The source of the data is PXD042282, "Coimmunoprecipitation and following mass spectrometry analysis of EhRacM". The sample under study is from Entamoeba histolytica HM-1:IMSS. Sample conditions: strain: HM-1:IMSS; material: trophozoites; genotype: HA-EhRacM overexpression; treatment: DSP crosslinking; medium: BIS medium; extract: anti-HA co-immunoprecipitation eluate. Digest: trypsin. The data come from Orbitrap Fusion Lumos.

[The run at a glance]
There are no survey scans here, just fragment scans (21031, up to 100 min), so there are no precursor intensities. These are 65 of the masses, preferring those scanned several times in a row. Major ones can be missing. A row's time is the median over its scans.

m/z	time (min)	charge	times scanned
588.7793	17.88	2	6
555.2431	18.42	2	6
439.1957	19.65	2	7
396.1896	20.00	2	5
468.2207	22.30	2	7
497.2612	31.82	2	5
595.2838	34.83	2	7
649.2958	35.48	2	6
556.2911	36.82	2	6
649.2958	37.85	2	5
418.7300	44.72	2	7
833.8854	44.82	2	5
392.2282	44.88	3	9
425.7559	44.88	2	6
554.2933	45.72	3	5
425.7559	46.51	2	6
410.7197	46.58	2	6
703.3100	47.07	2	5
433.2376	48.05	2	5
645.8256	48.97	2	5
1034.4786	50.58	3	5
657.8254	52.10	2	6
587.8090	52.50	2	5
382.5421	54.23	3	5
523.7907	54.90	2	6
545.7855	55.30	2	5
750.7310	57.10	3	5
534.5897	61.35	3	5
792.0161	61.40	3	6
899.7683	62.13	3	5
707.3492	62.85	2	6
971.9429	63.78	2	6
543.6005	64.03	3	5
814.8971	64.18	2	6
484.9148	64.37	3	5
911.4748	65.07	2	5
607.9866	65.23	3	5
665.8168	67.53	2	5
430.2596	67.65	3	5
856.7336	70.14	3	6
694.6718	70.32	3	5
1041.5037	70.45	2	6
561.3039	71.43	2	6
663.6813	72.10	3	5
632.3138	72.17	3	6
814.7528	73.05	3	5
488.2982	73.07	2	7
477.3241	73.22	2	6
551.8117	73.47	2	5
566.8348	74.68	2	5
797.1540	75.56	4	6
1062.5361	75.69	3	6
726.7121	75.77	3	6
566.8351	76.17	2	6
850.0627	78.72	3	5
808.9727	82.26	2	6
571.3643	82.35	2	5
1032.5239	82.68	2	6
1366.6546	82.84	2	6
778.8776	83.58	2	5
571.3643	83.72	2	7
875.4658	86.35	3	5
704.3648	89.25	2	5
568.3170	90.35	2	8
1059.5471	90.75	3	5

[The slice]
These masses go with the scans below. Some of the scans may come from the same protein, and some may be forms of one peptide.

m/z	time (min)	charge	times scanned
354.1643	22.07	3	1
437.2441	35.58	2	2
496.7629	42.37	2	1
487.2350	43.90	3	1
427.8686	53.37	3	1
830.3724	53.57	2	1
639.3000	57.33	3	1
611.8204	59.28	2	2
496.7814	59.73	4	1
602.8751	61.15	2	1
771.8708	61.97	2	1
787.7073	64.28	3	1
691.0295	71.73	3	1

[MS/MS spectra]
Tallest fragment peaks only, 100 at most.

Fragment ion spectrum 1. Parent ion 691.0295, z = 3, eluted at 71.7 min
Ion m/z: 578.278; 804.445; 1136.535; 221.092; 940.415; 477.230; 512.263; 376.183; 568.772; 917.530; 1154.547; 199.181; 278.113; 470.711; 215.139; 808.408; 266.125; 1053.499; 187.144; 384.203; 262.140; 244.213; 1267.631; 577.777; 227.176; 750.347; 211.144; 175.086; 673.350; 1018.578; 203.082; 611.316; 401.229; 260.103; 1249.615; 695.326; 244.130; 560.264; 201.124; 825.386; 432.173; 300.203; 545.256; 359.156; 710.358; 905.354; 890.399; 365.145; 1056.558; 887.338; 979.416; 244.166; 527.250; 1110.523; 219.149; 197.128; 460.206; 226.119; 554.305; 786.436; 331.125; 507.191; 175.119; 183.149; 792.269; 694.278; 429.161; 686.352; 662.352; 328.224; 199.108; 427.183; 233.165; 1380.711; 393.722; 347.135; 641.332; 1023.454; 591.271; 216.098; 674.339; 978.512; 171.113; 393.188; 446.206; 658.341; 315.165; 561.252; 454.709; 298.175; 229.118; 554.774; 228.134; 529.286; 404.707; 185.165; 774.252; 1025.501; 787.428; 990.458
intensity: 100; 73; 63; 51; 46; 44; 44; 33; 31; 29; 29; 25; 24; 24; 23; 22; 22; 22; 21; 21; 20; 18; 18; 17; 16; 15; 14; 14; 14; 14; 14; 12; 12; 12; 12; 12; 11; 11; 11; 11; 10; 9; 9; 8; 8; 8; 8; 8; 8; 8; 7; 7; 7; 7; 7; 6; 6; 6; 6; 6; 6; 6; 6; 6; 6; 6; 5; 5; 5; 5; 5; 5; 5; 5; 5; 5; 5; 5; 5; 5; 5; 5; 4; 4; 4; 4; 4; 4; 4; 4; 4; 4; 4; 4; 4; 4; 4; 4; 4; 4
Rank 1: FVHQPTDDLTLLLTTNDK (firm, 99%)
Source protein: Serine/threonine-protein phosphatase 2A 55 kDa regulatory subunit B (EHI_148170, C4LSY7)
Labelled peaks:
262.140 → y2+
376.183 → y3+
477.230 → y4+
578.278 → y5+
804.445 → y7+
917.530 → y8+
1018.578 → y9+
384.203 → b3+
512.263 → b4+
710.358 → b6+
825.386 → b7+
940.415 → b8+
470.711 → b8++
1053.499 → b9+
527.250 → b9++
1154.547 → b10+
577.777 → b10++
1267.631 → b11+
1380.711 → b12+
244.130 → y2-H2O+
359.156 → y3-NH3+
460.206 → y4-NH3+
560.264 → y5-H2O+
561.252 → y5-NH3+
673.350 → y6-H2O+
674.339 → y6-NH3+
786.436 → y7-H2O+
393.722 → y7-H2O++
1136.535 → b10-H2O+
568.772 → b10-H2O++
1249.615 → b11-H2O+
219.149 → a2+
1025.501 → a9+
171.113 → internal PT-CO
187.144 → internal LT-CO
197.128 → internal LT-H2O
199.108 → internal PT
199.181 → internal LL-CO
201.124 → internal DL-CO
215.139 → internal LT
216.098 → internal TN
226.119 → internal QP
227.176 → internal LL
229.118 → internal DL
266.125 → internal HQ
328.224 → internal LTL
331.125 → internal TND
429.161 → internal PTDD
432.173 → internal TTND

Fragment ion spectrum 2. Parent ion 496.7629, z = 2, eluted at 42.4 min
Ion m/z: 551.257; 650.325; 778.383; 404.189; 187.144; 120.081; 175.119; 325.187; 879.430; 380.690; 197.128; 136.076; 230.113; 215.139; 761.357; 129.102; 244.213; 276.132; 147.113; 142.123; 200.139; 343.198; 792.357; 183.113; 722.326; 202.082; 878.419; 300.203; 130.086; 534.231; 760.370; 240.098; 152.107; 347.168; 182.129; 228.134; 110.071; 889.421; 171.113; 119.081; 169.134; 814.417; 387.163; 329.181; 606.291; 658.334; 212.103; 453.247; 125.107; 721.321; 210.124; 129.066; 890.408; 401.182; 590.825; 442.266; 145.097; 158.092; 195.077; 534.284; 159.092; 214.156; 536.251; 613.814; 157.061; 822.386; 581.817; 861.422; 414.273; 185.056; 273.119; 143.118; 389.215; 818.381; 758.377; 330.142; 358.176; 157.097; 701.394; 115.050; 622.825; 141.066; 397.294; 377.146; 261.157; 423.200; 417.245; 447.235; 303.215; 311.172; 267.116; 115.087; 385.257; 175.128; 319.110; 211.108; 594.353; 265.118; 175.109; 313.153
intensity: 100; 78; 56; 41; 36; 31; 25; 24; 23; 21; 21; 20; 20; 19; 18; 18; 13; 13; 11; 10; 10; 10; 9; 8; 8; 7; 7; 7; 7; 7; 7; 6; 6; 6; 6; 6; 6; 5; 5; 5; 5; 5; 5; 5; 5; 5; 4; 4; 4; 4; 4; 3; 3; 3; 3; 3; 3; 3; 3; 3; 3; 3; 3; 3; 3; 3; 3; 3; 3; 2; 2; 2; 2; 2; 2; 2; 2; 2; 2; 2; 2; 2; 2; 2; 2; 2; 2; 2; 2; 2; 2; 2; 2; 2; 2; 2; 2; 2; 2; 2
Rank 1: LTQVFGGDR (firm, 99%)
Source protein: Serine/threonine-protein phosphatase 2A 55 kDa regulatory subunit B (EHI_148170, C4LSY7)
Labelled peaks:
175.119 → y1+
347.168 → y3+
404.189 → y4+
551.257 → y5+
276.132 → y5++
650.325 → y6+
778.383 → y7+
879.430 → y8+
215.139 → b2+
343.198 → b3+
442.266 → b4+
158.092 → y1-NH3+
273.119 → y2-NH3+
330.142 → y3-NH3+
387.163 → y4-NH3+
534.231 → y5-NH3+
760.370 → y7-H2O+
761.357 → y7-NH3+
380.690 → y7-H2O++
861.422 → y8-H2O+
197.128 → b2-H2O+
325.187 → b3-H2O+
187.144 → a2+
414.273 → a4+
115.050 → internal GG
200.139 → internal QV-CO
212.103 → internal TQ-H2O
228.134 → internal QV
230.113 → internal TQ
311.172 → internal TQV-H2O
329.181 → internal TQV
377.146 → internal FGGD
120.081 → imm. F

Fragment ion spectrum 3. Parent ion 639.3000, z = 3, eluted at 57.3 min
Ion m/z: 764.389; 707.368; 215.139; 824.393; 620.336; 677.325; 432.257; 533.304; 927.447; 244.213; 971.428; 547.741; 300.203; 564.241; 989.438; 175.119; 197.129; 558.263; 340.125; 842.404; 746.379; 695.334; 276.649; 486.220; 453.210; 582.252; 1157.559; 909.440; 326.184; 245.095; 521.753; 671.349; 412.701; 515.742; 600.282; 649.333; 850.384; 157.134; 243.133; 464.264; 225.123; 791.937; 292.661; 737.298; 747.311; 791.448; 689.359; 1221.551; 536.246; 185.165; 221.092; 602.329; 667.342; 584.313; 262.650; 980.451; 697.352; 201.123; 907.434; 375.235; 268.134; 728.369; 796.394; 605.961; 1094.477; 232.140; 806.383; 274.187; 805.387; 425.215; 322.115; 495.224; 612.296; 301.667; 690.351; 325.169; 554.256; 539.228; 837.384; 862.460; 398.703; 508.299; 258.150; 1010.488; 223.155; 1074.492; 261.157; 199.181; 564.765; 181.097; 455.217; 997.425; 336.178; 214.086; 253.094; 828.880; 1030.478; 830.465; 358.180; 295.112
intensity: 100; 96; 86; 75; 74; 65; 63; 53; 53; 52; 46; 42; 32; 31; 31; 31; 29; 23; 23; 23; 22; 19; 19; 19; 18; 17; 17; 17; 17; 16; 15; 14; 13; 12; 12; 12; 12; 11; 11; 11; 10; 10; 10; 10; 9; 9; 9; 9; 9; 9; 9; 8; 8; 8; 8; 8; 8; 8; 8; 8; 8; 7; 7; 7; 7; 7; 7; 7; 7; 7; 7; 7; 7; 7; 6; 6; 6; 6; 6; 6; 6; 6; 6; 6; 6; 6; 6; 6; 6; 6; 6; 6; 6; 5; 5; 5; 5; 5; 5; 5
Rank 1: ELSDHIFM[Oxidation]YGSSTGTVR (firm, 99%)
Source protein: Serine/threonine-protein phosphatase 2A 55 kDa regulatory subunit B (EHI_148170, C4LSY7)
Labelled peaks:
175.119 → y1+
274.187 → y2+
375.235 → y3+
432.257 → y4+
533.304 → y5+
620.336 → y6+
707.368 → y7+
764.389 → y8+
927.447 → y9+
1074.492 → y10+
1221.551 → y11+
837.384 → y15++
243.133 → b2+
582.252 → b5+
695.334 → b6+
842.404 → b7+
989.438 → b8+
495.224 → b8++
258.150 → y5-H2O++
602.329 → y6-H2O+
301.667 → y6-H2O++
689.359 → y7-H2O+
746.379 → y8-H2O+
909.440 → y9-H2O+
1010.488 → y10-CH4SO+
1157.559 → y11-CH4SO+
805.387 → y15-CH4SO++
225.123 → b2-H2O+
564.241 → b5-H2O+
677.325 → b6-H2O+
824.393 → b7-H2O+
412.701 → b7-H2O++
971.428 → b8-H2O+
486.220 → b8-H2O++
215.139 → a2+
554.256 → a5+
667.342 → a6+
201.123 → internal LS
221.092 → internal YG
253.094 → internal DH
261.157 → internal IF
295.112 → internal FM[Oxidation]
322.115 → internal SDH-H2O
340.125 → internal SDH
453.210 → internal LSDH

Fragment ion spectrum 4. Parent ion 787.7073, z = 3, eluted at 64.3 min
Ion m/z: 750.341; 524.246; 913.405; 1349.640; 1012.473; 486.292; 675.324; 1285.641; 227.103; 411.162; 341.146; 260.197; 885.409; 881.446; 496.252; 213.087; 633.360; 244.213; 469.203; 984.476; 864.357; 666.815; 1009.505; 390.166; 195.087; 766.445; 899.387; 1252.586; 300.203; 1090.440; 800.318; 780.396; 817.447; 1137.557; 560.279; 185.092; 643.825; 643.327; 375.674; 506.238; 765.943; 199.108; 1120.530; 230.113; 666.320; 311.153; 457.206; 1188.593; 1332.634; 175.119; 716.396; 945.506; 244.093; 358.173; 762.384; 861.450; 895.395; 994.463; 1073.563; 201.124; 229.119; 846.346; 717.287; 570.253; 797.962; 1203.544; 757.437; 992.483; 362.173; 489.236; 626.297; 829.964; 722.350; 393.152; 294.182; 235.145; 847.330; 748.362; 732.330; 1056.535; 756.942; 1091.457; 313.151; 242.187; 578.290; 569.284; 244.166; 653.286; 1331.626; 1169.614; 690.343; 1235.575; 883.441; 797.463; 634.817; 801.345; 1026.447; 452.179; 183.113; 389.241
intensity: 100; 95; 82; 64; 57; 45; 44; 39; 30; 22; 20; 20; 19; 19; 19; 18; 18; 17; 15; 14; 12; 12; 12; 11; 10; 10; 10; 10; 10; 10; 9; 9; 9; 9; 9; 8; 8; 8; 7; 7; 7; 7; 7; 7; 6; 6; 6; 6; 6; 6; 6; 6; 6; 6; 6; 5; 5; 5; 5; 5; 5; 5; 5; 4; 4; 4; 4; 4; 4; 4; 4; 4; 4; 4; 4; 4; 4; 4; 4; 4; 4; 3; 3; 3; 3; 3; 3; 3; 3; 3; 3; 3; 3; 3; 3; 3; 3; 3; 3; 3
Rank 1: HGSEIPEYVPDQQTM[Oxidation]FPELK (firm, 99%)
Source protein: Serine/threonine-protein phosphatase 2A 55 kDa regulatory subunit B (EHI_148170, C4LSY7)
Labelled peaks:
260.197 → y2+
389.241 → y3+
486.292 → y4+
633.360 → y5+
780.396 → y6+
881.446 → y7+
1009.505 → y8+
1137.557 → y9+
569.284 → y9++
1252.586 → y10+
1349.640 → y11+
675.324 → y11++
195.087 → b2+
411.162 → b4+
524.246 → b5+
311.153 → b6++
750.341 → b7+
375.674 → b7++
913.405 → b8+
457.206 → b8++
1012.473 → b9+
242.187 → y2-H2O+
716.396 → y6-CH4SO+
762.384 → y6-H2O+
817.447 → y7-CH4SO+
945.506 → y8-CH4SO+
992.483 → y8-NH3+
496.252 → y8-H2O++
1073.563 → y9-CH4SO+
1120.530 → y9-NH3+
560.279 → y9-H2O++
1188.593 → y10-CH4SO+
1285.641 → y11-CH4SO+
1331.626 → y11-H2O+
643.327 → y11-CH4SO++
666.320 → y11-H2O++
666.815 → y11-NH3++
393.152 → b4-H2O+
506.238 → b5-H2O+
732.330 → b7-H2O+
895.395 → b8-H2O+
994.463 → b9-H2O+
722.350 → a7+
885.409 → a8+
984.476 → a9+
185.092 → internal PD-CO
199.108 → internal PE-CO
213.087 → internal PD
227.103 → internal PE
230.113 → internal QT
244.093 → internal DQ
341.146 → internal PDQ
358.173 → internal QQT
390.166 → internal PEY
469.203 → internal PDQQ
489.236 → internal PEYV
570.253 → internal PDQQT
717.287 → internal PDQQTM[Oxidation]
643.825 → y11-CH4SO++ iso1

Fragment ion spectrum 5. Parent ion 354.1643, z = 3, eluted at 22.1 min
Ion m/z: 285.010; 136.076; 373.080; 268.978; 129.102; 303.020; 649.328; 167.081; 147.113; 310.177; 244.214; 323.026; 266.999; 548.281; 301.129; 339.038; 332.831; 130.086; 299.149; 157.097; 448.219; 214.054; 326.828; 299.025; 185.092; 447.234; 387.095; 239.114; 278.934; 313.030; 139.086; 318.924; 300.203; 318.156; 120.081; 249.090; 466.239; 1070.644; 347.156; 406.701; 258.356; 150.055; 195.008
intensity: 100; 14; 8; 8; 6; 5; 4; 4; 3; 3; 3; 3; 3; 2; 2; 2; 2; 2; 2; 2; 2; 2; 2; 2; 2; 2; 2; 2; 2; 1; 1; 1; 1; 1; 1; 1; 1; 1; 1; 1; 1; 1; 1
Rank 1: TM[Oxidation]YTTHYK (firm, 99%)
Source protein: Serine/threonine-protein phosphatase 2A 55 kDa regulatory subunit B (EHI_148170, C4LSY7)
Labelled peaks:
147.113 → y1+
310.177 → y2+
447.234 → y3+
548.281 → y4+
649.328 → y5+
406.701 → y6++
249.090 → b2+
129.102 → y1-H2O+
130.086 → y1-NH3+
185.092 → b2-CH4SO+
332.831 → parent-CH4SO+++
136.076 → imm. Y

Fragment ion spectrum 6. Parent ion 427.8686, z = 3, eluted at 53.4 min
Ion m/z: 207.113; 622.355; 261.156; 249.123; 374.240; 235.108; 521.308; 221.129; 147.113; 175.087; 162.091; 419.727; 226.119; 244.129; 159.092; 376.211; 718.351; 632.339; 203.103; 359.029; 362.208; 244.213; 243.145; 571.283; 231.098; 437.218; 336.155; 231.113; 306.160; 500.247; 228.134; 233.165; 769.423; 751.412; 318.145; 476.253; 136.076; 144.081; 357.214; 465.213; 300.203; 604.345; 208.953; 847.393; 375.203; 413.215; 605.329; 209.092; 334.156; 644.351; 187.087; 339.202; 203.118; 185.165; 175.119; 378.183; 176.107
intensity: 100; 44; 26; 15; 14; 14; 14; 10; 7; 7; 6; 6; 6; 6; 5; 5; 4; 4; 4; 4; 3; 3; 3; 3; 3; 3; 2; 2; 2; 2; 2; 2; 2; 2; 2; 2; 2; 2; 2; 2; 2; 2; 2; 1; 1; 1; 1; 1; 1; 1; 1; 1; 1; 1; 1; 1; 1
Rank 1: FWTEFASHEK (firm, 99%)
Source protein: Serine/threonine-protein phosphatase 2A 55 kDa regulatory subunit B (EHI_148170, C4LSY7)
Labelled peaks:
147.113 → y1+
413.215 → y3+
207.113 → y3++
500.247 → y4+
571.283 → y5+
718.351 → y6+
847.393 → y7+
334.156 → b2+
306.160 → a2+
159.092 → imm. W
Likely also present: SFTFINK/2 at m/z 428.73, with b2+ 235.108, y2+ 261.156, b3+ 336.155, y3+ 374.240, y4+ 521.308, y5+ 622.355, y6+ 769.423

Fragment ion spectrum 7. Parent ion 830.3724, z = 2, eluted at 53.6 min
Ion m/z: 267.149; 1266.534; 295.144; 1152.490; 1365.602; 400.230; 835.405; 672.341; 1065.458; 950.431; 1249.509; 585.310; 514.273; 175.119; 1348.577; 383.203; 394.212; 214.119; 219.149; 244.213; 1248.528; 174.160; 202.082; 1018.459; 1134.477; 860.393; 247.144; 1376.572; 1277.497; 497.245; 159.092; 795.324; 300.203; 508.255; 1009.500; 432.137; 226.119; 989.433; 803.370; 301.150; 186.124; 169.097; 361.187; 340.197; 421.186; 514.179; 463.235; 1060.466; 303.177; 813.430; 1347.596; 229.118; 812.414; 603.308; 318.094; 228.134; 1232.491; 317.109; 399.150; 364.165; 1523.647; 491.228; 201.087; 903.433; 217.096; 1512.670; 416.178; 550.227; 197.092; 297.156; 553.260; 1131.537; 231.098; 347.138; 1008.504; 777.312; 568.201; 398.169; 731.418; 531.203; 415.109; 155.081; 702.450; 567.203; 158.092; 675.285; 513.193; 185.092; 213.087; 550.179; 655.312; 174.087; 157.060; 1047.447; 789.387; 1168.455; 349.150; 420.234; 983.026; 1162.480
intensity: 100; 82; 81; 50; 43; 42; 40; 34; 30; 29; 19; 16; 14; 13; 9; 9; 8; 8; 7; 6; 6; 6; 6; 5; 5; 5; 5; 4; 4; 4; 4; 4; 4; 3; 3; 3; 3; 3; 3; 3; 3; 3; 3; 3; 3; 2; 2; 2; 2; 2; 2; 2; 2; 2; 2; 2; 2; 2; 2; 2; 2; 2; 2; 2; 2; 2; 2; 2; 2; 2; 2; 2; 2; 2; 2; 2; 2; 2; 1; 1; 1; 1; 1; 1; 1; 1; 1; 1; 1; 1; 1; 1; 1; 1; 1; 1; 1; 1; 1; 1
Rank 1: FFVNSDDYSANPQR (firm, 99%)
Source protein: Serine/threonine-protein phosphatase 2A 55 kDa regulatory subunit B (EHI_148170, C4LSY7)
Labelled peaks:
175.119 → y1+
303.177 → y2+
400.230 → y3+
514.273 → y4+
585.310 → y5+
672.341 → y6+
835.405 → y7+
950.431 → y8+
1065.458 → y9+
1152.490 → y10+
1266.534 → y11+
1365.602 → y12+
1512.670 → y13+
295.144 → b2+
394.212 → b3+
508.255 → b4+
158.092 → y1-NH3+
383.203 → y3-NH3+
497.245 → y4-NH3+
655.312 → y6-NH3+
1047.447 → y9-H2O+
1134.477 → y10-H2O+
1248.528 → y11-H2O+
1249.509 → y11-NH3+
1347.596 → y12-H2O+
1348.577 → y12-NH3+
491.228 → b4-NH3+
267.149 → a2+
174.087 → internal NS-CO
186.124 → internal VN-CO
202.082 → internal NS
214.119 → internal VN
219.149 → internal FV-CO
226.119 → internal PQ
247.144 → internal FV
301.150 → internal VNS
317.109 → internal NSD
318.094 → internal SDD
361.187 → internal FVN
416.178 → internal VNSD
432.137 → internal NSDD

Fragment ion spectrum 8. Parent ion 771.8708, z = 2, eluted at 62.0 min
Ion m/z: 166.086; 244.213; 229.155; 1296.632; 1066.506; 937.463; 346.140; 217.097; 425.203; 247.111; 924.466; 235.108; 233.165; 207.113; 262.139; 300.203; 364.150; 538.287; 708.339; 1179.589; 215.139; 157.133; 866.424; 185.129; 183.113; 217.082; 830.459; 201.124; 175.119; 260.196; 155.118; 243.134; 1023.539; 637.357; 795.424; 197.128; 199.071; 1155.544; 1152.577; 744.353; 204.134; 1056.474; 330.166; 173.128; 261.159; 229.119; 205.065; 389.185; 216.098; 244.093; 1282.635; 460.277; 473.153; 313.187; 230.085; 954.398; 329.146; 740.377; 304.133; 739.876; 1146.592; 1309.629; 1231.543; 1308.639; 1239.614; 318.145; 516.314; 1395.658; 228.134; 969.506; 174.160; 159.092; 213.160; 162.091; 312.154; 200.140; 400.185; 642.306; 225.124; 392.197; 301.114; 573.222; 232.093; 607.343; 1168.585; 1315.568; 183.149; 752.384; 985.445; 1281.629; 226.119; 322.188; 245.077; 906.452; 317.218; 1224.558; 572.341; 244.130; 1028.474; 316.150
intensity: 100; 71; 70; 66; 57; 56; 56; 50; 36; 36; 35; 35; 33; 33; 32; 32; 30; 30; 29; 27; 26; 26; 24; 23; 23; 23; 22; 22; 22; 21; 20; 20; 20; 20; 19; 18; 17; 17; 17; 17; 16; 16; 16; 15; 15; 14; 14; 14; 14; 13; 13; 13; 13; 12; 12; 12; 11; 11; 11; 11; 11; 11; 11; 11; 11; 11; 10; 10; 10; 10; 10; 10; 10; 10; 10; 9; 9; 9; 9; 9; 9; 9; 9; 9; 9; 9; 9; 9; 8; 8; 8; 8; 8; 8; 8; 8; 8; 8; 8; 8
Rank 1: FSELEANDVLYDK (firm, 99%)
Source protein: Serine/threonine-protein phosphatase 2A 55 kDa regulatory subunit B (EHI_148170, C4LSY7)
Labelled peaks:
262.139 → y2+
425.203 → y3+
538.287 → y4+
637.357 → y5+
752.384 → y6+
866.424 → y7+
937.463 → y8+
1066.506 → y9+
1179.589 → y10+
1308.639 → y11+
1395.658 → y12+
235.108 → b2+
364.150 → b3+
244.130 → y2-H2O+
217.097 → b2-H2O+
346.140 → b3-H2O+
207.113 → a2+
301.114 → internal AND
312.154 → internal SEL-H2O
329.146 → internal NDV
330.166 → internal SEL
400.185 → internal ANDV

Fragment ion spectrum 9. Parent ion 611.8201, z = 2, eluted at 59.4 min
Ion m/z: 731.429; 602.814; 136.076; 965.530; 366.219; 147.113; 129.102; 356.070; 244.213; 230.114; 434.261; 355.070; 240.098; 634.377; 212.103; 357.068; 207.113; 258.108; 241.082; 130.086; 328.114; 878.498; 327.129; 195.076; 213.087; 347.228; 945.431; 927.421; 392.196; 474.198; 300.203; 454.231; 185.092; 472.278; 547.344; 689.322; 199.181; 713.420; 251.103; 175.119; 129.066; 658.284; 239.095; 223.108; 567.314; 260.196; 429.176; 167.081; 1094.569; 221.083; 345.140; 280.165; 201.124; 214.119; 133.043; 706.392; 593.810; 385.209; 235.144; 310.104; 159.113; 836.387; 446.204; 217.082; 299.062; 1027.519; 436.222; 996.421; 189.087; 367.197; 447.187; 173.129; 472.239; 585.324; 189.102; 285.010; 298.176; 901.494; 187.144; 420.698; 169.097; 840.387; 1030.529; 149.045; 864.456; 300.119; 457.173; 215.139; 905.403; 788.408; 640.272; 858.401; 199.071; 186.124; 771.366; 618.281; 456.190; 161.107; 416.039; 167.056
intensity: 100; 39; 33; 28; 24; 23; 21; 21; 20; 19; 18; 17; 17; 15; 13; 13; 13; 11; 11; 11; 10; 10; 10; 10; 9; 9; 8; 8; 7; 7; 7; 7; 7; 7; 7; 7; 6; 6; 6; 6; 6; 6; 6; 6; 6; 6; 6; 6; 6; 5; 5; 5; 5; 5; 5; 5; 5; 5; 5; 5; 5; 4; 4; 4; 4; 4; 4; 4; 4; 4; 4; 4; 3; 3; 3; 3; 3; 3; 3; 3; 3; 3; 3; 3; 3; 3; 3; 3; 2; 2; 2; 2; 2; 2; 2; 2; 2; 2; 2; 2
Rank 1: QESFPSISSIK (firm, 99%)
Source protein: Serine/threonine-protein phosphatase 2A 55 kDa regulatory subunit B (EHI_148170, C4LSY7)
Labelled peaks:
147.113 → y1+
260.196 → y2+
347.228 → y3+
434.261 → y4+
547.344 → y5+
634.377 → y6+
731.429 → y7+
366.219 → y7++
878.498 → y8+
965.530 → y9+
1094.569 → y10+
258.108 → b2+
345.140 → b3+
129.102 → y1-H2O+
130.086 → y1-NH3+
713.420 → y7-H2O+
240.098 → b2-H2O+
241.082 → b2-NH3+
327.129 → b3-H2O+
328.114 → b3-NH3+
474.198 → b4-H2O+
658.284 → b6-H2O+
771.366 → b7-H2O+
858.401 → b8-H2O+
945.431 → b9-H2O+
230.114 → a2+
602.814 → parent-H2O++
167.081 → internal PS-H2O
173.129 → internal SI-CO
185.092 → internal PS
189.087 → internal ES-CO
199.071 → internal ES-H2O
201.124 → internal SI
217.082 → internal ES
280.165 → internal PSI-H2O
298.176 → internal PSI
385.209 → internal PSIS
472.239 → internal PSISS
585.324 → internal PSISSI

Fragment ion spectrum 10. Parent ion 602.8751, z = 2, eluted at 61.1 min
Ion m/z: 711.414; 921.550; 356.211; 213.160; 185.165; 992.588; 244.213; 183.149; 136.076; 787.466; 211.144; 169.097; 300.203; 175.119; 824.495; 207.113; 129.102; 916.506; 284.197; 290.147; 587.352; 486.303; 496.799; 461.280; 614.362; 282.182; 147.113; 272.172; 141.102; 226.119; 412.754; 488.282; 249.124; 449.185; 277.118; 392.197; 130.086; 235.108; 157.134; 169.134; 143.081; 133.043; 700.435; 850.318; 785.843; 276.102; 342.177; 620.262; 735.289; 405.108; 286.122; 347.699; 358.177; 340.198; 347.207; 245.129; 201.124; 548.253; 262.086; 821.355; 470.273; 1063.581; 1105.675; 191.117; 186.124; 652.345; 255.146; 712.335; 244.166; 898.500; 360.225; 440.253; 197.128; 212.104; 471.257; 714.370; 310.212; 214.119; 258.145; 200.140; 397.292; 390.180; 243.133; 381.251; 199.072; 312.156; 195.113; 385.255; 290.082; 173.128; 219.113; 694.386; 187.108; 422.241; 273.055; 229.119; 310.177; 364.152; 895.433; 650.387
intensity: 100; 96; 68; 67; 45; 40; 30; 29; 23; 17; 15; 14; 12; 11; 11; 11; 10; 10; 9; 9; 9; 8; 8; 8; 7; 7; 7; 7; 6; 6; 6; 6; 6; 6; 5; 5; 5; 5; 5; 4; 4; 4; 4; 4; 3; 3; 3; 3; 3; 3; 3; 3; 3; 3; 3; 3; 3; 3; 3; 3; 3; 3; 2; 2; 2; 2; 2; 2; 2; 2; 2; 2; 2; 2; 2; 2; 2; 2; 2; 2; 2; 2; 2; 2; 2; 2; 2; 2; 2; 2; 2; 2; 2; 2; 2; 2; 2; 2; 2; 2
Rank 1: VLAPLPQTIPR (firm, 99%)
Source protein: Serine/threonine-protein phosphatase 2A 55 kDa regulatory subunit B (EHI_148170, C4LSY7)
Labelled peaks:
175.119 → y1+
272.172 → y2+
385.255 → y3+
486.303 → y4+
614.362 → y5+
711.414 → y6+
356.211 → y6++
824.495 → y7+
412.754 → y7++
921.550 → y8+
461.280 → y8++
992.588 → y9+
496.799 → y9++
1105.675 → y10+
213.160 → b2+
284.197 → b3+
381.251 → b4+
255.146 → y2-NH3+
694.386 → y6-NH3+
347.207 → y6-H2O++
347.699 → y6-NH3++
488.282 → y9-NH3++
185.165 → a2+
141.102 → internal AP-CO
169.097 → internal AP
183.149 → internal PL-CO
211.144 → internal PL
226.119 → internal PQ
282.182 → internal LAP
440.253 → internal LPQT
650.387 → internal PLPQTI
Likely also present: AAFESLVQNVK/2 at m/z 603.33, with b2+ 143.081, y1+ 147.113, y3+ 360.225, y5+ 587.352, y6+ 700.435, y7+ 787.466, y8+ 916.506, y9+ 1063.581

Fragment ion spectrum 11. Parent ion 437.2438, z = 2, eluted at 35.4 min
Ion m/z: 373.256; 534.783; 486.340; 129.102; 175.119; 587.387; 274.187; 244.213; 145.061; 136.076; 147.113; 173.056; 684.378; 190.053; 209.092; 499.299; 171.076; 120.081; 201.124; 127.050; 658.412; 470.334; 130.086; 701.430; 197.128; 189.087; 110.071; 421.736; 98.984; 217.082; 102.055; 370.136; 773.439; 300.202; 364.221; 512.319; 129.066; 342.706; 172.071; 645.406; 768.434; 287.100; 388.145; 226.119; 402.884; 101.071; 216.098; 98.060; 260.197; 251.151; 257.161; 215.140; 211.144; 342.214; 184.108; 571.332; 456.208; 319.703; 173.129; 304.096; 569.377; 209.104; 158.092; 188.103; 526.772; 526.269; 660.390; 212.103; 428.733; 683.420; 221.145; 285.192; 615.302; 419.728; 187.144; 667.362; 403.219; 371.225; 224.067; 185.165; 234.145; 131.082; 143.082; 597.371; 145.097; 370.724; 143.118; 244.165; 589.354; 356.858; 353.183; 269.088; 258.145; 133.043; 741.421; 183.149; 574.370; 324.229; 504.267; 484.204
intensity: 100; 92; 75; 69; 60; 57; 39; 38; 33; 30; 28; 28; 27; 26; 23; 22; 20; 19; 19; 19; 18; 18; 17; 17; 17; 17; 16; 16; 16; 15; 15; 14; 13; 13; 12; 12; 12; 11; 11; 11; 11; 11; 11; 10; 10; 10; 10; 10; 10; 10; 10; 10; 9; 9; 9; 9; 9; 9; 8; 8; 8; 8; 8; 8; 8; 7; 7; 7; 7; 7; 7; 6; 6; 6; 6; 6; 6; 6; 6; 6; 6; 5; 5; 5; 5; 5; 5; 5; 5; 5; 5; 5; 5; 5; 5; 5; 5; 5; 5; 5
Rank 1: DGNTLVVR (firm, 99%)
Source protein: Serine/threonine-protein phosphatase 2A 55 kDa regulatory subunit B (EHI_148170, C4LSY7)
Labelled peaks:
175.119 → y1+
274.187 → y2+
373.256 → y3+
486.340 → y4+
587.387 → y5+
701.430 → y6+
173.056 → b2+
287.100 → b3+
388.145 → b4+
158.092 → y1-NH3+
257.161 → y2-NH3+
569.377 → y5-H2O+
285.192 → y5-H2O++
683.420 → y6-H2O+
342.214 → y6-H2O++
342.706 → y6-NH3++
741.421 → y7-NH3+
370.724 → y7-H2O++
269.088 → b3-H2O+
370.136 → b4-H2O+
484.204 → b5-NH3+
145.061 → a2+
428.733 → parent-NH3++

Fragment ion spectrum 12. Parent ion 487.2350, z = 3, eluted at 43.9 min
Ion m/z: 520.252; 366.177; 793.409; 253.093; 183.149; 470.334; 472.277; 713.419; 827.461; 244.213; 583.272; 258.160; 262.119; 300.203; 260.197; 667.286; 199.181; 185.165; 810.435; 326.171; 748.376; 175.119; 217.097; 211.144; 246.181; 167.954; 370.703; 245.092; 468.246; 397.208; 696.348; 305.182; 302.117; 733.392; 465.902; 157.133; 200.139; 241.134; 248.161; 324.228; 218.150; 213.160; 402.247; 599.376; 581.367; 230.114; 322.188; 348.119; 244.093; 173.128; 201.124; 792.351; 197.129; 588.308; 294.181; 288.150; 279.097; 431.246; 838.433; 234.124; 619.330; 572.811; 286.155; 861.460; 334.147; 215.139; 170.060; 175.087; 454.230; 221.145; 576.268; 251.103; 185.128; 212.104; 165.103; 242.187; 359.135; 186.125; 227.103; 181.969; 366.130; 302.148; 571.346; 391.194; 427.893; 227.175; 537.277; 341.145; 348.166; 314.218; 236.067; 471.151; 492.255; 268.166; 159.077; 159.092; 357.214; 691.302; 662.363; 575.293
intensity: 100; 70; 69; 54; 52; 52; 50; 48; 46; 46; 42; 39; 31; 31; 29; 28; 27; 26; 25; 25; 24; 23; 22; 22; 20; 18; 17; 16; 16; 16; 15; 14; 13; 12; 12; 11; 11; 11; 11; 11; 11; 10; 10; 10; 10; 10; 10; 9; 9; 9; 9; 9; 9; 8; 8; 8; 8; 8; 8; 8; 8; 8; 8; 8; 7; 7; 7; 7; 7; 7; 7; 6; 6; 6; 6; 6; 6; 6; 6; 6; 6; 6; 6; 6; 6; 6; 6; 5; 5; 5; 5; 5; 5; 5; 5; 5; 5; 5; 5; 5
Rank 1: DHLPGM[Oxidation]PIDYSAK (firm, 99%)
Source protein: Serine/threonine-protein phosphatase 2A 55 kDa regulatory subunit B (EHI_148170, C4LSY7)
Labelled peaks:
218.150 → y2+
305.182 → y3+
468.246 → y4+
583.272 → y5+
793.409 → y7+
397.208 → y7++
253.093 → b2+
366.177 → b3+
520.252 → b5+
667.286 → b6+
334.147 → b6++
200.139 → y2-H2O+
201.124 → y2-NH3+
348.166 → b3-H2O+
492.255 → a5+
465.902 → parent-CH4SO+++
268.166 → internal LPG
302.117 → internal PGM[Oxidation]
326.171 → internal PID
348.119 → internal DYS-H2O
366.130 → internal DYS
576.268 → internal PIDYS
Likely also present: FNNEPILK/2 at m/z 487.77, with y2+ 260.197, b2+ 262.119, y4+ 470.334, y5+ 599.376, y6+ 713.419, y7+ 827.461

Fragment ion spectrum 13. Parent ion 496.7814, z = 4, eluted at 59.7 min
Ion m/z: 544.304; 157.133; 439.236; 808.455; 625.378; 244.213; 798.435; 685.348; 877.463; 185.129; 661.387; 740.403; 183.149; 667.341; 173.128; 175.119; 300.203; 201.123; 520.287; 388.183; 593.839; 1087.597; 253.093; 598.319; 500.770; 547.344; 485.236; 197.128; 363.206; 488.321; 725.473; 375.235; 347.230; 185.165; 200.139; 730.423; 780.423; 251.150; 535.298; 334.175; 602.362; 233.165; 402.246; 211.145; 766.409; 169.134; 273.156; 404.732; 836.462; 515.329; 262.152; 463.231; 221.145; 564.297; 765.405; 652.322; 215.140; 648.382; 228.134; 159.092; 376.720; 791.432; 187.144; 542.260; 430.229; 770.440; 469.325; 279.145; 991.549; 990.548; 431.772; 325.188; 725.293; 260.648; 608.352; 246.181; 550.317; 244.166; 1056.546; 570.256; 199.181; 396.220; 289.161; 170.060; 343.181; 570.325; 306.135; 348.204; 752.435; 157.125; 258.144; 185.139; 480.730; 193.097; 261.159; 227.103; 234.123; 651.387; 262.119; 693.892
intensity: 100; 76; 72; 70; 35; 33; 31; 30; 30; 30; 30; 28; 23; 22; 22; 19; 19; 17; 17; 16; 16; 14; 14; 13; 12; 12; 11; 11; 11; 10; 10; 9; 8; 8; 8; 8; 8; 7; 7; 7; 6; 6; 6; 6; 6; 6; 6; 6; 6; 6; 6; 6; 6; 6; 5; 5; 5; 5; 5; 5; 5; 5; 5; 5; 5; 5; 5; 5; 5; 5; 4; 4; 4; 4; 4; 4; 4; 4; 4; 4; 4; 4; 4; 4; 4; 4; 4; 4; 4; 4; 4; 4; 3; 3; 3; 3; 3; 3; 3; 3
Rank 1: KSDGPLSIVPIHDHLISR (firm, 99%)
Source protein: Serine/threonine-protein phosphatase 2A 55 kDa regulatory subunit B (EHI_148170, C4LSY7)
Labelled peaks:
175.119 → y1+
262.152 → y2+
375.235 → y3+
488.321 → y4+
625.378 → y5+
740.403 → y6+
877.463 → y7+
439.236 → y7++
990.548 → y8+
1087.597 → y9+
544.304 → y9++
363.206 → y9+++
593.839 → y10++
693.892 → y12++
388.183 → b4+
485.236 → b5+
598.319 → b6+
685.348 → b7+
343.181 → b7++
798.435 → b8+
608.352 → y5-NH3+
430.229 → y7-H2O++
535.298 → y9-H2O++
667.341 → b7-H2O+
334.175 → b7-H2O++
780.423 → b8-H2O+
570.325 → a6+
770.440 → a8+
169.134 → internal VP-CO
173.128 → internal LS-CO
183.149 → internal PL-CO
197.128 → internal VP
201.123 → internal LS
211.145 → internal PL
251.150 → internal IH
253.093 → internal HD
348.204 → internal PIH
463.231 → internal PIHD
991.549 → y8+ iso1
Likely also present: ALFNSITVK/2 at m/z 496.79, with b2+ 185.129, y2+ 246.181, y3+ 347.230, y5+ 547.344, y6+ 661.387, y7+ 808.455

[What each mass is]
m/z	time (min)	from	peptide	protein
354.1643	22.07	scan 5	TM[Oxidation]YTTHYK	Serine/threonine-protein phosphatase 2A 55 kDa regulatory subunit B (C4LSY7)
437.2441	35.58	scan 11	DGNTLVVR	Serine/threonine-protein phosphatase 2A 55 kDa regulatory subunit B (C4LSY7)
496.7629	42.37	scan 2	LTQVFGGDR	Serine/threonine-protein phosphatase 2A 55 kDa regulatory subunit B (C4LSY7)
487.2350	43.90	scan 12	DHLPGM[Oxidation]PIDYSAK	Serine/threonine-protein phosphatase 2A 55 kDa regulatory subunit B (C4LSY7)
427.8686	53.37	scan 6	FWTEFASHEK	Serine/threonine-protein phosphatase 2A 55 kDa regulatory subunit B (C4LSY7)
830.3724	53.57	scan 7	FFVNSDDYSANPQR	Serine/threonine-protein phosphatase 2A 55 kDa regulatory subunit B (C4LSY7)
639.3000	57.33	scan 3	ELSDHIFM[Oxidation]YGSSTGTVR	Serine/threonine-protein phosphatase 2A 55 kDa regulatory subunit B (C4LSY7)
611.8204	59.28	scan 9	QESFPSISSIK	Serine/threonine-protein phosphatase 2A 55 kDa regulatory subunit B (C4LSY7)
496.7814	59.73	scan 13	KSDGPLSIVPIHDHLISR	Serine/threonine-protein phosphatase 2A 55 kDa regulatory subunit B (C4LSY7)
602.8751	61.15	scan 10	VLAPLPQTIPR	Serine/threonine-protein phosphatase 2A 55 kDa regulatory subunit B (C4LSY7)
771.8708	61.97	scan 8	FSELEANDVLYDK	Serine/threonine-protein phosphatase 2A 55 kDa regulatory subunit B (C4LSY7)
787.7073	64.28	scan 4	HGSEIPEYVPDQQTM[Oxidation]FPELK	Serine/threonine-protein phosphatase 2A 55 kDa regulatory subunit B (C4LSY7)
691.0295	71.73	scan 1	FVHQPTDDLTLLLTTNDK	Serine/threonine-protein phosphatase 2A 55 kDa regulatory subunit B (C4LSY7)

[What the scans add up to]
- Scans 1, 2, 3, 4, 5, 6, 7, 8, 9, 10, 11, 12 and 13: 13 peptides of Serine/threonine-protein phosphatase 2A 55 kDa regulatory subunit B (EHI_148170, C4LSY7). These scans cover residues 8-16, 67-76, 95-112, 123-150, 214-230, 246-270, 274-281, 293-323, 366-376 and 397-409 of its 440 residues.